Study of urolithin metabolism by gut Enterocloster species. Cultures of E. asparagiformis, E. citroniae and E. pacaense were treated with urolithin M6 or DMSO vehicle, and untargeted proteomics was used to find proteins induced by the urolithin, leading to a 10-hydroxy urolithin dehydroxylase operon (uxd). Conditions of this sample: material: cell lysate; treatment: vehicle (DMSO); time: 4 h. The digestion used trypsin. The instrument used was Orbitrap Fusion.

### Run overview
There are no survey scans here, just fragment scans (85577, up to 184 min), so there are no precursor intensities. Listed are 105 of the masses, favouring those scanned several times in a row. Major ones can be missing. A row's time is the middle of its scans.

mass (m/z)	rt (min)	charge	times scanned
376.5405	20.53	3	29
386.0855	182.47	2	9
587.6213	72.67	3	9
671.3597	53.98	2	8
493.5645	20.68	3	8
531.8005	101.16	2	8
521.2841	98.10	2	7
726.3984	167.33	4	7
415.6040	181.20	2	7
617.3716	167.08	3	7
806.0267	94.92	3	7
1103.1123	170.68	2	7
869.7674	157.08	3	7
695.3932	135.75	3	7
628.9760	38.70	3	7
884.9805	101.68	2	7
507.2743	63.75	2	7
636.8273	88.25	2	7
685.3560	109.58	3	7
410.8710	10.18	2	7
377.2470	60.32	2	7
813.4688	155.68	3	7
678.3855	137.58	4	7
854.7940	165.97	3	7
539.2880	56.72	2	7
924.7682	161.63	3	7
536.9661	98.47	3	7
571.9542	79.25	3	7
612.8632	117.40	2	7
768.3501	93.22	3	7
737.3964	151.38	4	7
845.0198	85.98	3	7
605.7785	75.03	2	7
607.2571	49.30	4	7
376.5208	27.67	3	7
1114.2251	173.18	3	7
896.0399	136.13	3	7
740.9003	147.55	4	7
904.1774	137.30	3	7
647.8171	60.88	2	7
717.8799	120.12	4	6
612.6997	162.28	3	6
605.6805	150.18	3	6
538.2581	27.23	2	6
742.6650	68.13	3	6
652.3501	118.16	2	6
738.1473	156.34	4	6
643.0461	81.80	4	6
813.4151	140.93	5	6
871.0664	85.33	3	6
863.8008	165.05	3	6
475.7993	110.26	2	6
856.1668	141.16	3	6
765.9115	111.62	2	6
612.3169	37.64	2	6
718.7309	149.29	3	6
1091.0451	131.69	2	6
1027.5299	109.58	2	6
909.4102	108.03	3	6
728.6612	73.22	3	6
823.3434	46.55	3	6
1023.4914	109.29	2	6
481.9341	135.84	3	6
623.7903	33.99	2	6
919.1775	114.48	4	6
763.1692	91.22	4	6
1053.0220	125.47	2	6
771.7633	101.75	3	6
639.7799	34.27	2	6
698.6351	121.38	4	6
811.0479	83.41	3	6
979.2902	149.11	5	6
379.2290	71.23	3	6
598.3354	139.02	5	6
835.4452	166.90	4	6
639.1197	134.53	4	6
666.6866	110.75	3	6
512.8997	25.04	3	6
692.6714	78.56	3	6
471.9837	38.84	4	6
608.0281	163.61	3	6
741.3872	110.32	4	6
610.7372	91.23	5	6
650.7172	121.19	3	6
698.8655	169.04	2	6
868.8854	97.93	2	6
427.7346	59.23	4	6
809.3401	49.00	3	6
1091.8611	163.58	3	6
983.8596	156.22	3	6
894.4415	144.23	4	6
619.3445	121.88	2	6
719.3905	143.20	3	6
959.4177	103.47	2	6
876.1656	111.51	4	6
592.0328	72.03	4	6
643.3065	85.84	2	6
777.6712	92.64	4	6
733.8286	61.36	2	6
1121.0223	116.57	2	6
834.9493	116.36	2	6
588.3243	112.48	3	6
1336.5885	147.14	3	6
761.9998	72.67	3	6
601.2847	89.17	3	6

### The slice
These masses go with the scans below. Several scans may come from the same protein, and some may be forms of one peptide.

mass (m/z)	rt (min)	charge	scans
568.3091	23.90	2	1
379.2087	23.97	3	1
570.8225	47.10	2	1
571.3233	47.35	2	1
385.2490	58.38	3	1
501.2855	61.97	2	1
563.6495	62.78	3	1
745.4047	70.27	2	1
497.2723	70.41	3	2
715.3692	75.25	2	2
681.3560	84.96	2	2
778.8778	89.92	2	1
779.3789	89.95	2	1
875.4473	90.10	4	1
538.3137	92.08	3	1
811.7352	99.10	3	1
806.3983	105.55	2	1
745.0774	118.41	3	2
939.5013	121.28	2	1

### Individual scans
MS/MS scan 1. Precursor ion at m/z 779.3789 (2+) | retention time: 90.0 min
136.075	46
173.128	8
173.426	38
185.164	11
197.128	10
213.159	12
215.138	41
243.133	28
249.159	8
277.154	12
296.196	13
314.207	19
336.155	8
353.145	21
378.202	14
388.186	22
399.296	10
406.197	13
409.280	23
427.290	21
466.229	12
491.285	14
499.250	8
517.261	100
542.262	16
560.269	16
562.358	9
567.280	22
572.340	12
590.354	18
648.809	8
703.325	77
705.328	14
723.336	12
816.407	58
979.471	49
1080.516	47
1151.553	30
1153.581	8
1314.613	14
Ions assigned: imm(Y) 136.075; a(2) 215.138; b(2) 243.133; internal LY-CO 249.159; internal LY 277.154; internal YAT 336.155; a(3) 378.202; b(3)-H2O 388.186; b(3) 406.197; y(5)-H2O 499.250; y(5) 517.261; b(5)-H2O 560.269; y(11)-H2O++ 567.280; y(12)-H2O++ 648.809; y(7) 703.325; b(6)-H2O 723.336; y(8) 816.407; y(9) 979.471; y(10) 1080.516; y(11) 1151.553; y(12) 1314.613
Leading candidate: ELYATYLGEPGSEK selected as M+1
Estimated confidence: 99%

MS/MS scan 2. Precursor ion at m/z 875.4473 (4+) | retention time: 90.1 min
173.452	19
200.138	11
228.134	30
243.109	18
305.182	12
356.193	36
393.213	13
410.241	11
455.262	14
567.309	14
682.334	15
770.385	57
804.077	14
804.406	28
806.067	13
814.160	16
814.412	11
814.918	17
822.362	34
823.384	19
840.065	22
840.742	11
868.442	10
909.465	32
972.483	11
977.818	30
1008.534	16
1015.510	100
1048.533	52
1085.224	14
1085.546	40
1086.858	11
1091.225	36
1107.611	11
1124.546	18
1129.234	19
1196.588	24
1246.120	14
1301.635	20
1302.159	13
Ions assigned: a(2) 200.138; b(2) 228.134; internal NQ 243.109; y(3) 305.182; b(3) 356.193; b(4) 455.262; y(5) 567.309; y(6) 682.334; y(8) 909.465; y(27)+++ 977.818; y(9) 1008.534; y(28)+++ 1015.510; y(29)+++ 1048.533; y(30)+++ 1091.225; y(10) 1107.611; y(21)++ 1124.546; y(31)+++ 1129.234; b(22)++ 1196.588; b(23)++ 1246.120; y(24)++ 1301.635
Leading candidate: INQVLSQNPKETEVDRPAAEGDVVNIDYVGTK
Estimated confidence: 90%

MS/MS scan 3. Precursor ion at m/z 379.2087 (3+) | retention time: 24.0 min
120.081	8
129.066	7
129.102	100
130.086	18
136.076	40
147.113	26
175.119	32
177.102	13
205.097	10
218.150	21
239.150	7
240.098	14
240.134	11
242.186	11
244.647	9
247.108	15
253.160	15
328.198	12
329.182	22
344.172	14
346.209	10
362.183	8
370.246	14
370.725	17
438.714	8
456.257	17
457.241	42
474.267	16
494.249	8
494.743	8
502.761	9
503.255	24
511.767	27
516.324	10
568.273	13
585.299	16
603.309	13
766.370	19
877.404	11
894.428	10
Ions assigned: y(1)-H2O 129.102; y(1)-NH3 130.086; imm(Y) 136.076; y(1) 147.113; y(2) 218.150; b(2) 242.186; y(3)-H2O 328.198; y(3)-NH3 329.182; y(3) 346.209; b(3) 370.246; y(7)-H2O++ 438.714; y(4)-H2O 456.257; y(4)-NH3 457.241; y(4) 474.267; y(8)-H2O++ 502.761; y(8)-NH3++ 503.255; y(8)++ 511.767; y(5)-H2O 585.299; y(5) 603.309; y(6) 766.370; y(7)-NH3 877.404; y(7) 894.428
Leading candidate: LKQYEQQAK
Estimated confidence: 99%

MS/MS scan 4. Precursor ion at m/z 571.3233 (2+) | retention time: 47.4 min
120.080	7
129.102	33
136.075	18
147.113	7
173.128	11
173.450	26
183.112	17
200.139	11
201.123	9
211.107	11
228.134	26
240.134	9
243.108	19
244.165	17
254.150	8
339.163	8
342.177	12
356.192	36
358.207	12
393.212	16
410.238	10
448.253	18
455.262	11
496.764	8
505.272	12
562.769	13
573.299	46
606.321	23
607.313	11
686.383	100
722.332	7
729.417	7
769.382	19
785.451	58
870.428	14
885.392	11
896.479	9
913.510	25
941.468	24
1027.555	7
Ions assigned: y(1)-H2O 129.102; y(1) 147.113; internal LS-CO 173.128; internal LS-H2O 183.112; a(2) 200.139; internal LS 201.123; b(2)-NH3 211.107; b(2) 228.134; internal NQ 243.108; y(2) 244.165; b(3)-NH3 339.163; internal NQV 342.177; b(3) 356.192; y(3) 358.207; y(8)-H2O++ 448.253; b(4) 455.262; y(9)-H2O++ 505.272; y(5) 573.299; y(6) 686.383; y(7) 785.451; y(8)-NH3 896.479; y(8) 913.510; y(9) 1027.555
Leading candidate: INQVLSQNPK selected as M+1
Estimated confidence: 99%

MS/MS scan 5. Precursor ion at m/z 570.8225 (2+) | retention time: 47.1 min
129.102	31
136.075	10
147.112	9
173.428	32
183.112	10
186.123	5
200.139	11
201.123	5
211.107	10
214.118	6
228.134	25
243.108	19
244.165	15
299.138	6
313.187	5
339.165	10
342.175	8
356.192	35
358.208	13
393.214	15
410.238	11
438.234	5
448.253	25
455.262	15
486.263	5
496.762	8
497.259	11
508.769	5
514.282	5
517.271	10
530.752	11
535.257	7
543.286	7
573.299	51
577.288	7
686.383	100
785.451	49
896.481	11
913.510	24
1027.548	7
Relative to scan 2, the neutral mass is about 2358.13 Da lighter. Recurring here: that scan's b(2), b(3) and b(4).
Ions assigned: y(1)-H2O 129.102; y(1) 147.112; internal LS-H2O 183.112; a(2) 200.139; internal LS 201.123; b(2)-NH3 211.107; b(2) 228.134; internal NQ 243.108; y(2) 244.165; b(3)-NH3 339.165; internal NQV 342.175; b(3) 356.192; y(3) 358.208; b(4)-NH3 438.234; y(8)-H2O++ 448.253; b(4) 455.262; y(4) 486.263; y(9)++ 514.282; y(5) 573.299; y(6) 686.383; y(7) 785.451; y(8)-NH3 896.481; y(8) 913.510; y(9) 1027.548
Leading candidate: INQVLSQNPK
Estimated confidence: 99%

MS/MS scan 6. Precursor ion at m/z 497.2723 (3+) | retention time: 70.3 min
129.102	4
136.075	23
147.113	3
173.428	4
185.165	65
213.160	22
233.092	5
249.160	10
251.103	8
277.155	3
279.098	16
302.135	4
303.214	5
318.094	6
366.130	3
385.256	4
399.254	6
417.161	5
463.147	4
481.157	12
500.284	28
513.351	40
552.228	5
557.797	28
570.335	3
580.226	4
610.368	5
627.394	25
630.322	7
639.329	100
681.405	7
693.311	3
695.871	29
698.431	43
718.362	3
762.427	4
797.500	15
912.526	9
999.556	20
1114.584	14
Ions assigned: y(1)-H2O 129.102; imm(Y) 136.075; y(1) 147.113; a(2) 185.165; b(2) 213.160; internal LY-CO 249.160; internal YD-CO 251.103; internal LY 277.155; internal YD 279.098; internal SDV 302.135; y(2) 303.214; internal DSD 318.094; internal YDS 366.130; y(7)++ 399.254; internal DSDV 417.161; internal YDSD 481.157; y(9)++ 500.284; y(4) 513.351; y(10)++ 557.797; y(5)-NH3 610.368; y(5) 627.394; y(11)-H2O++ 630.322; y(11)++ 639.329; y(6)-NH3 681.405; b(6) 693.311; y(12)++ 695.871; y(6) 698.431; y(7) 797.500; y(8) 912.526; y(9) 999.556; y(10) 1114.584
Leading candidate: VLYDSDVANPIRK
Estimated confidence: 99%

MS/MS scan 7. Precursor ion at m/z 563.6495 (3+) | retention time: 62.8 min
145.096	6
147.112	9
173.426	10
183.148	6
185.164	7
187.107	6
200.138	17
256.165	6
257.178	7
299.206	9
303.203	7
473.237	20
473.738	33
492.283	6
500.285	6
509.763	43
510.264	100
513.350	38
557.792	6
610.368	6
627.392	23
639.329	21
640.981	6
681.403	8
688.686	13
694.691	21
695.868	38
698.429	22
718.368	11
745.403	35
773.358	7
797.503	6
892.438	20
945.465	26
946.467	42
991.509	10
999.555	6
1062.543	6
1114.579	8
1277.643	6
Against scan 6, this peptide measures about 199.13 Da heavier. Recurring here: that scan's y(6), y(7), y(9), y(9)++, y(10), y(10)++, y(11)++ and y(12)++. Shifted by that mass: that scan's b(6) to 892.438 (b(8) here).
Ions assigned: y(1) 147.112; b(2) 200.138; y(4)++ 257.178; b(3) 299.206; y(9)++ 500.285; y(4) 513.350; y(10)++ 557.792; y(5)-NH3 610.368; y(5) 627.392; y(11)++ 639.329; y(6)-NH3 681.403; y(12)++ 695.868; y(6) 698.429; y(13)++ 745.403; y(7) 797.503; b(8) 892.438; b(9) 991.509; y(9) 999.555; b(10) 1062.543; y(10) 1114.579; y(11) 1277.643
Leading candidate: AKVLYDSDVANPIRK
Estimated confidence: 99%

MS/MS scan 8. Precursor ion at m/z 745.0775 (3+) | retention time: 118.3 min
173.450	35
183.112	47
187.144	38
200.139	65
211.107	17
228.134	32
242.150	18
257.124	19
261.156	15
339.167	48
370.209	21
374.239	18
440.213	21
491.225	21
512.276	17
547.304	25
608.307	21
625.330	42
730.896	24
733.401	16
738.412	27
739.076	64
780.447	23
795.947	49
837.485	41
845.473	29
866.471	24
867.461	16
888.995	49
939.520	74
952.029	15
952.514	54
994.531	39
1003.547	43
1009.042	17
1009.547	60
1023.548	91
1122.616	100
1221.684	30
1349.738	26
Ions assigned: a(2) 200.139; b(2)-NH3 211.107; b(2) 228.134; internal LQ 242.150; internal QQ 257.124; y(2) 261.156; b(3)-NH3 339.167; internal LQQ 370.209; y(3) 374.239; b(4)-NH3 440.213; y(9)++ 512.276; b(6)-H2O 625.330; y(13)-NH3++ 730.896; b(7)-H2O 738.412; parent-H2O+++ 739.076; y(14)++ 795.947; y(7) 837.485; y(15)++ 845.473; b(8)-H2O 866.471; b(8)-NH3 867.461; y(16)++ 888.995; y(17)++ 939.520; y(8) 952.514; b(9)-H2O 994.531; y(18)++ 1003.547; y(9) 1023.548; y(10) 1122.616; y(11) 1221.684; y(12) 1349.738
Leading candidate: QVQTSVLQQVVADSTFKLNK
Estimated confidence: 99%

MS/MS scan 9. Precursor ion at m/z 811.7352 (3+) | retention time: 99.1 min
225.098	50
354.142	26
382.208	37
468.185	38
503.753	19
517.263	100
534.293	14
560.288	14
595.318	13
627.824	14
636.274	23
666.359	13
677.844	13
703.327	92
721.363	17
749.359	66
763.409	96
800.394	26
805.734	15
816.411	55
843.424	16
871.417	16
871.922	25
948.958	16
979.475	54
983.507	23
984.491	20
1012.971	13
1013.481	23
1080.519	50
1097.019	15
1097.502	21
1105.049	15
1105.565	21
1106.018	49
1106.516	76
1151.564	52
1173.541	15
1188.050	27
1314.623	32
Ions assigned: b(2) 225.098; b(3) 354.142; b(4) 468.185; b(9)++ 503.753; y(5) 517.263; internal KELY 534.293; b(10)++ 560.288; b(6) 636.274; y(7) 703.327; a(7) 721.363; b(7) 749.359; b(14)-H2O++ 800.394; parent-H2O+++ 805.734; y(8) 816.411; y(9) 979.475; y(18)++ 983.507; y(10) 1080.519; y(20)++ 1105.049; y(11) 1151.564; y(12) 1314.623
Leading candidate: SHENPAIKELYATYLGEPGSEK
Estimated confidence: 99%

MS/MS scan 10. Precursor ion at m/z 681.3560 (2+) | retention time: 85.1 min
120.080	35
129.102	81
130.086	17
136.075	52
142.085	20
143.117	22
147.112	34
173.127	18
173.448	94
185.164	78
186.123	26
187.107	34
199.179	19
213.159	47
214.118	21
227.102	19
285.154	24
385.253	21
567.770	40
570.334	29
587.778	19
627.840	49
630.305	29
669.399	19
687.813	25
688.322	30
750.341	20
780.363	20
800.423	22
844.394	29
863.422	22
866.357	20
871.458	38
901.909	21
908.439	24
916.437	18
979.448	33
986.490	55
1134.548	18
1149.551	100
Compared with scan 6, this peptide measures about 128.10 Da lighter. Recurring here: that scan's b(2). Moved by the same mass: that scan's y(4) to 385.253 (y(3) here), y(6) to 570.334 (y(5) here), y(7) to 669.399 (y(6) here), y(9) to 871.458 (y(8) here), y(10) to 986.490 (y(9) here).
Ions assigned: imm(Y) 136.075; a(2) 185.164; b(2) 213.159; internal VAN 285.154; y(3) 385.253; y(5) 570.334; y(6) 669.399; b(8) 863.422; y(8) 871.458; y(9) 986.490; y(10) 1149.551
Leading candidate: VLYDSDVANPIR
Estimated confidence: 99%

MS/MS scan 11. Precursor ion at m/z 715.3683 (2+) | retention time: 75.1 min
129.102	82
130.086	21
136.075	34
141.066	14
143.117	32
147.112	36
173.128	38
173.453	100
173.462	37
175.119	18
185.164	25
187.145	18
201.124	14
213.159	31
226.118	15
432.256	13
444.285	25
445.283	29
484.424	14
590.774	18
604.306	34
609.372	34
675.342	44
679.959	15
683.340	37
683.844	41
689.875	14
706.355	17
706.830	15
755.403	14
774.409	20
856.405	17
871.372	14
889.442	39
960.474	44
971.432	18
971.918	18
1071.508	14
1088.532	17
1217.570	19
Ions assigned: y(1) 175.119; a(2) 185.164; b(2) 213.159; y(4) 432.256; y(6) 604.306; y(7) 675.342; y(8) 774.409; y(9) 889.442; y(10) 960.474; y(11)-NH3 1071.508; y(11) 1088.532; y(12) 1217.570
Leading candidate: VLEQADVAGDIGSR
Estimated confidence: 99%

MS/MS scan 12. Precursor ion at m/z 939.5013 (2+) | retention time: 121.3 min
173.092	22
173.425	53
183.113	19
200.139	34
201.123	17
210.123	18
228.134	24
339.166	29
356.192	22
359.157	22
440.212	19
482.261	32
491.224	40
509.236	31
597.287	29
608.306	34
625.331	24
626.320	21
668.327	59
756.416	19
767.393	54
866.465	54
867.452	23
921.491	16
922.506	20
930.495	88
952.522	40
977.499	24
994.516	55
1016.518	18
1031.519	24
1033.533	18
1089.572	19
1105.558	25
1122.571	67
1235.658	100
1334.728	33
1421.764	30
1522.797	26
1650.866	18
Relative to scan 8, the neutral mass is about 355.22 Da lighter. The peaks in common include that scan's b(2). Shifted by that mass: scan 8's y(7) to 482.261 (y(4) here), y(8) to 597.287 (y(5) here), y(9) to 668.327 (y(6) here), y(10) to 767.393 (y(7) here), y(11) to 866.465 (y(8) here).
Ions assigned: a(2) 200.139; b(2)-H2O 210.123; b(2) 228.134; b(3)-NH3 339.166; b(3) 356.192; b(4)-NH3 440.212; y(4) 482.261; y(5) 597.287; b(6)-H2O 625.331; b(6)-NH3 626.320; y(6) 668.327; b(7) 756.416; y(7) 767.393; y(8) 866.465; b(8)-NH3 867.452; parent-H2O++ 930.495; y(9)-NH3 977.499; y(9) 994.516; y(10)-NH3 1105.558; y(10) 1122.571; y(11) 1235.658; y(12) 1334.728; y(13) 1421.764; y(14) 1522.797; y(15) 1650.866
Leading candidate: QVQTSVLQQVVADSTFK
Estimated confidence: 99%

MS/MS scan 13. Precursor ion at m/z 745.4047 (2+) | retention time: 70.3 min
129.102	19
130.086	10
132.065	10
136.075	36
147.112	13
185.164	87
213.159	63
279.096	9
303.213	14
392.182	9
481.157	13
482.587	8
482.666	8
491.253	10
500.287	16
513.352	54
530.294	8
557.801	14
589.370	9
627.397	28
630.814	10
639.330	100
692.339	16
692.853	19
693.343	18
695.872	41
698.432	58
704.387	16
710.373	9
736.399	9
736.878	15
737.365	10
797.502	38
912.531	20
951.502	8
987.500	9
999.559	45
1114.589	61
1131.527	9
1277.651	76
The same neutral mass as scan 6, in a different charge state and at about the same time. The peaks in common include that scan's y(7), y(8), y(9), y(9)++, y(10), y(10)++, y(11)++ and y(12)++.
Ions assigned: y(1)-H2O 129.102; y(1)-NH3 130.086; imm(Y) 136.075; y(1) 147.112; a(2) 185.164; b(2) 213.159; internal YD 279.096; y(2) 303.213; internal LYD 392.182; internal YDSD 481.157; b(4) 491.253; y(9)++ 500.287; y(4) 513.352; y(10)++ 557.801; y(5) 627.397; y(11)-NH3++ 630.814; y(11)++ 639.330; y(12)++ 695.872; y(6) 698.432; parent-H2O++ 736.399; y(7) 797.502; y(8) 912.531; y(9) 999.559; y(10) 1114.589; y(11) 1277.651
Leading candidate: VLYDSDVANPIRK
Estimated confidence: 99%

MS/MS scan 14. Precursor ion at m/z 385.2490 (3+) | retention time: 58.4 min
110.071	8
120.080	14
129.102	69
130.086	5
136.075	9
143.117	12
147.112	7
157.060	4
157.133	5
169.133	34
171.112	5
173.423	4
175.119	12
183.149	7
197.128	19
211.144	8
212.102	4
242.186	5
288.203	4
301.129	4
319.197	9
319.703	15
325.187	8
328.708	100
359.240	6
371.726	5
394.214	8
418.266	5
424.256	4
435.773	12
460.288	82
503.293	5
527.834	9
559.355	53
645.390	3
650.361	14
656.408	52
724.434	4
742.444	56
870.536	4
Ions assigned: y(1)-H2O 129.102; y(1)-NH3 130.086; a(2) 143.117; y(1) 147.112; b(2) 171.112; y(3) 319.197; internal PNL 325.187; y(7)++ 371.726; y(4) 418.266; internal PNLV 424.256; y(8)++ 435.773; b(9)-NH3++ 460.288; y(10)++ 527.834; y(6) 645.390; y(7)-H2O 724.434; y(7) 742.444; y(8) 870.536
Leading candidate: VALKPNLVTAK
Estimated confidence: 99%

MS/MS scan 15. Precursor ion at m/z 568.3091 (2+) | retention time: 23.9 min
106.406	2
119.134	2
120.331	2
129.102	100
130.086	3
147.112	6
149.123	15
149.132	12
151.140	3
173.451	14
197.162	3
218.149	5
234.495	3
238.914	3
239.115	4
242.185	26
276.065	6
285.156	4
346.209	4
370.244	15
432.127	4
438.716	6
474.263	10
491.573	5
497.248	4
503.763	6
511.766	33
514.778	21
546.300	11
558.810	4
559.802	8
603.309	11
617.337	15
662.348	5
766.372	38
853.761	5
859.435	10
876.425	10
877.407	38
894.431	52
The same neutral mass as scan 3, at another charge and at about the same time. Recurring here: that scan's y(1), y(2), y(3), y(4), y(5), y(6), y(7) and y(8)++.
Ions assigned: y(1)-H2O 129.102; y(1)-NH3 130.086; y(1) 147.112; y(2) 218.149; b(2) 242.185; y(3) 346.209; b(3) 370.244; y(7)-H2O++ 438.716; y(4) 474.263; y(8)++ 511.766; parent-NH3++ 559.802; y(5) 603.309; b(5) 662.348; y(6) 766.372; y(7)-H2O 876.425; y(7)-NH3 877.407; y(7) 894.431
Leading candidate: LKQYEQQAK
Estimated confidence: 99%

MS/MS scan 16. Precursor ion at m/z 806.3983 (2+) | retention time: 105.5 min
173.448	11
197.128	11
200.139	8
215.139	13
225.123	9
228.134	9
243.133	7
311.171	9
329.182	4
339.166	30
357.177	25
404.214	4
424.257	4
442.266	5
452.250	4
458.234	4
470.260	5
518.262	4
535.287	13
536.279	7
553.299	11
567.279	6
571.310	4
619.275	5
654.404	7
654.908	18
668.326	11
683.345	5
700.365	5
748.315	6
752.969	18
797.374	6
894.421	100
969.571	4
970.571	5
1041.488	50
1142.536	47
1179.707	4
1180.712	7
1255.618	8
Ions assigned: internal LN-CO 200.139; a(2) 215.139; b(2)-H2O 225.123; internal LN 228.134; b(2) 243.133; a(3) 329.182; b(3)-H2O 339.166; b(3) 357.177; y(3) 404.214; a(4) 442.266; b(4)-H2O 452.250; b(4) 470.260; b(5)-H2O 553.299; y(4) 567.279; b(5) 571.310; internal PETYQ 619.275; y(5) 668.326; b(6)-H2O 700.365; internal PETYQE 748.315; y(6) 797.374; y(7) 894.421; y(8) 1041.488; y(9) 1142.536; y(10) 1255.618
Leading candidate: ELNLTFPETYQEK
Estimated confidence: 99%

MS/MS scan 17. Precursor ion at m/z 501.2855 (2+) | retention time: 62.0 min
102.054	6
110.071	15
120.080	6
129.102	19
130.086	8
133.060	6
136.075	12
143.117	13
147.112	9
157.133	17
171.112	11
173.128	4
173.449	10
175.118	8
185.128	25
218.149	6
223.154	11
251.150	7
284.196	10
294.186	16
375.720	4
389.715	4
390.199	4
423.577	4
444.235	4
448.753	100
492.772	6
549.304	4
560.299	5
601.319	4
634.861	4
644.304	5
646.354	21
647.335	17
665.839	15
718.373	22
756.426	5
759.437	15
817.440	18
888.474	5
Ions assigned: y(1)-H2O 129.102; y(1)-NH3 130.086; y(1) 147.112; a(2) 157.133; b(2) 185.128; y(2) 218.149; b(3) 284.196; y(4) 390.199; parent-NH3++ 492.772; y(6) 560.299; y(7) 647.335; y(8) 718.373; y(9) 817.440; y(10) 888.474
Leading candidate: IAVASGLGN(+0.98)AK
Estimated confidence: 95%

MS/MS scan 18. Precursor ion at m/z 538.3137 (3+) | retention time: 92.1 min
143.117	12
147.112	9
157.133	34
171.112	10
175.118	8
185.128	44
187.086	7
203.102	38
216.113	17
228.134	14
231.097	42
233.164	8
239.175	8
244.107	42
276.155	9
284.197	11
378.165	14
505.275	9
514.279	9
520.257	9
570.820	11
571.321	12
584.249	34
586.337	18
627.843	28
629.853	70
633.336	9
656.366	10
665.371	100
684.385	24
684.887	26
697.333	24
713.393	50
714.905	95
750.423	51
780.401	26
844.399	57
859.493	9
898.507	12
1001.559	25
Compared with scan 17, the neutral mass is about 611.36 Da heavier. The peaks in common include that scan's b(2), b(3) and y(1). Moved by the same mass: scan 17's y(4) to 1001.559 (y(9) here).
Ions assigned: internal AV-CO 143.117; y(1) 147.112; a(2) 157.133; internal AV 171.112; b(2) 185.128; internal GLG 228.134; y(2) 276.155; b(3) 284.197; y(11)++ 586.337; y(12)++ 629.853; y(13)-H2O++ 656.366; y(13)++ 665.371; y(14)++ 714.905; y(15)++ 750.423; y(9) 1001.559
Leading candidate: IAVASGLGNAKELLEK
Estimated confidence: 99%

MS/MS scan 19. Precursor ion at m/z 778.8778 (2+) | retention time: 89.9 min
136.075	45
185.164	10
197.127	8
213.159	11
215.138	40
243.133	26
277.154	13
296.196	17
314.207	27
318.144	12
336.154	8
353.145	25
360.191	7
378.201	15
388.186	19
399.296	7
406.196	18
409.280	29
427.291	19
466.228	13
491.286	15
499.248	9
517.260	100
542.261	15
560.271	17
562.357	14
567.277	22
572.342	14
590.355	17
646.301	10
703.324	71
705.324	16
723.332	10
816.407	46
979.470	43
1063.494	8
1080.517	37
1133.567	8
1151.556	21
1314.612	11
Relative to scan 9, the neutral mass is about 876.44 Da lighter. Recurring here: scan 9's y(5), y(7), y(8), y(9), y(10), y(11) and y(12).
Ions assigned: imm(Y) 136.075; a(2) 215.138; b(2) 243.133; internal LY 277.154; internal YAT-H2O 318.144; internal YAT 336.154; a(3) 378.201; b(3)-H2O 388.186; b(3) 406.196; y(5)-H2O 499.248; y(5) 517.260; b(5)-H2O 560.271; y(11)-H2O++ 567.277; y(6) 646.301; y(7) 703.324; b(6)-H2O 723.332; y(8) 816.407; y(9) 979.470; y(10)-NH3 1063.494; y(10) 1080.517; y(11) 1151.556; y(12) 1314.612
Leading candidate: ELYATYLGEPGSEK
Estimated confidence: 99%

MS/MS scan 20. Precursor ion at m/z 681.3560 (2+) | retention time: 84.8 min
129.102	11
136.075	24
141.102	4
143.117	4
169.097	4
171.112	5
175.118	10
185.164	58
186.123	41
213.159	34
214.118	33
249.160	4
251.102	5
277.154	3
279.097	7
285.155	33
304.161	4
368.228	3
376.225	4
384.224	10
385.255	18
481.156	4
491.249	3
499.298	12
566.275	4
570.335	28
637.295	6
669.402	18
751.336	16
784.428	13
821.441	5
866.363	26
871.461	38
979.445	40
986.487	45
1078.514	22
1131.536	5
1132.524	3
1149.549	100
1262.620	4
Same precursor as scan 10 and at about the same time. Shared peaks include that scan's b(2), y(3), y(5), y(6), y(8), y(9) and y(10).
Ions assigned: imm(Y) 136.075; internal VA-CO 143.117; internal VA 171.112; y(1) 175.118; a(2) 185.164; b(2) 213.159; internal LY-CO 249.160; internal YD-CO 251.102; internal LY 277.154; internal YD 279.097; internal VAN 285.155; y(3)-NH3 368.228; b(3) 376.225; y(3) 385.255; internal YDSD 481.156; b(4) 491.249; y(4) 499.298; y(10)-H2O++ 566.275; y(5) 570.335; y(6) 669.402; y(7) 784.428; y(8) 871.461; y(9) 986.487; y(10)-H2O 1131.536; y(10)-NH3 1132.524; y(10) 1149.549
Leading candidate: VLYDSDVANPIR
Estimated confidence: 99%

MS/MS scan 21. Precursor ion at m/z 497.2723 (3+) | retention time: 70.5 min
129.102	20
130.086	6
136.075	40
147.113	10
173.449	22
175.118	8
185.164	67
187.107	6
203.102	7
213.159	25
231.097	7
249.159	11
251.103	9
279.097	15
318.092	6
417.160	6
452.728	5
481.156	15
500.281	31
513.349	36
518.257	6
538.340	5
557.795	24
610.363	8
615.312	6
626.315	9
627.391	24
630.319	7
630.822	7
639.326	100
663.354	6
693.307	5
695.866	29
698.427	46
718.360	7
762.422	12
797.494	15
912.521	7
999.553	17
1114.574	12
The same precursor as scan 6 and at about the same time. Shared peaks include scan 6's y(7), y(8), y(9), y(9)++, y(10), y(10)++, y(11)++ and y(12)++.
Ions assigned: y(1)-H2O 129.102; y(1)-NH3 130.086; imm(Y) 136.075; y(1) 147.113; a(2) 185.164; b(2) 213.159; internal YD-CO 251.103; internal YD 279.097; internal DSD 318.092; internal DSDV 417.160; internal YDSD 481.156; y(9)++ 500.281; y(4) 513.349; y(10)++ 557.795; y(5)-NH3 610.363; y(5) 627.391; y(11)-H2O++ 630.319; y(11)-H2O++ 13C 630.822; y(11)++ 639.326; b(6) 693.307; y(12)++ 695.866; y(6) 698.427; y(7) 797.494; y(8) 912.521; y(9) 999.553; y(10) 1114.574
Leading candidate: VLYDSDVANPIRK
Estimated confidence: 99%

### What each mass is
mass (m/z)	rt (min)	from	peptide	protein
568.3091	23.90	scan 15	LKQYEQQAK	tig
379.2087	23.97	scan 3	LKQYEQQAK	tig
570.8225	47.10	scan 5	INQVLSQNPK	tig
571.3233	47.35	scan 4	INQVLSQNPK selected as M+1	tig
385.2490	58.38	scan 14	VALKPNLVTAK	DUF362 domain-containing protein (A0ABV1DFS0)
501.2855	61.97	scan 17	IAVASGLGN(+0.98)AK	Iron hydrogenase small subunit (C0D6I0)
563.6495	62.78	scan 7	AKVLYDSDVANPIRK	Iron hydrogenase small subunit (C0D6I0)
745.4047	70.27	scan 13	VLYDSDVANPIRK	Iron hydrogenase small subunit (C0D6I0)
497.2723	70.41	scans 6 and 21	VLYDSDVANPIRK	Iron hydrogenase small subunit (C0D6I0)
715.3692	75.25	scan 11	VLEQADVAGDIGSR	DUF362 domain-containing protein (A0ABV1DFS0)
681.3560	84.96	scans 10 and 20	VLYDSDVANPIR	Iron hydrogenase small subunit (C0D6I0)
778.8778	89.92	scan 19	ELYATYLGEPGSEK	Iron hydrogenase small subunit (C0D6I0)
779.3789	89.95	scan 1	ELYATYLGEPGSEK selected as M+1	Iron hydrogenase small subunit (C0D6I0)
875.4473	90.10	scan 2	INQVLSQNPKETEVDRPAAEGDVVNIDYVGTK	tig
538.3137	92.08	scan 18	IAVASGLGNAKELLEK	Iron hydrogenase small subunit (C0D6I0)
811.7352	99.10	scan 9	SHENPAIKELYATYLGEPGSEK	Iron hydrogenase small subunit (C0D6I0)
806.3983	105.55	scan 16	ELNLTFPETYQEK	tig
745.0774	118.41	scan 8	QVQTSVLQQVVADSTFKLNK	tig
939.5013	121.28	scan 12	QVQTSVLQQVVADSTFK	tig

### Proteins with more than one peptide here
- Scans 1, 6, 7, 9, 10, 13, 17, 18, 19, 20 and 21: 7 peptides of Iron hydrogenase small subunit (CLOSTASPAR_04877, C0D6I0, [Clostridium] asparagiforme). These scans cover residues 24-39 and 83-119 of its 136 residues.
- Scans 2, 3, 4, 5, 8, 12, 15 and 16: 6 peptides of peptidylprolyl isomerase (tig, A0ABV1D2S4, Enterocloster hominis). These scans cover residues 61-92, 132-144, 204-223 and 234-242 of its 426 residues.
- Scans 11 and 14: 2 peptides of DUF362 domain-containing protein (WMQ36_29985, A0ABV1DFS0, Enterocloster hominis). These scans cover residues 21-34 and 38-48 of its 128 residues.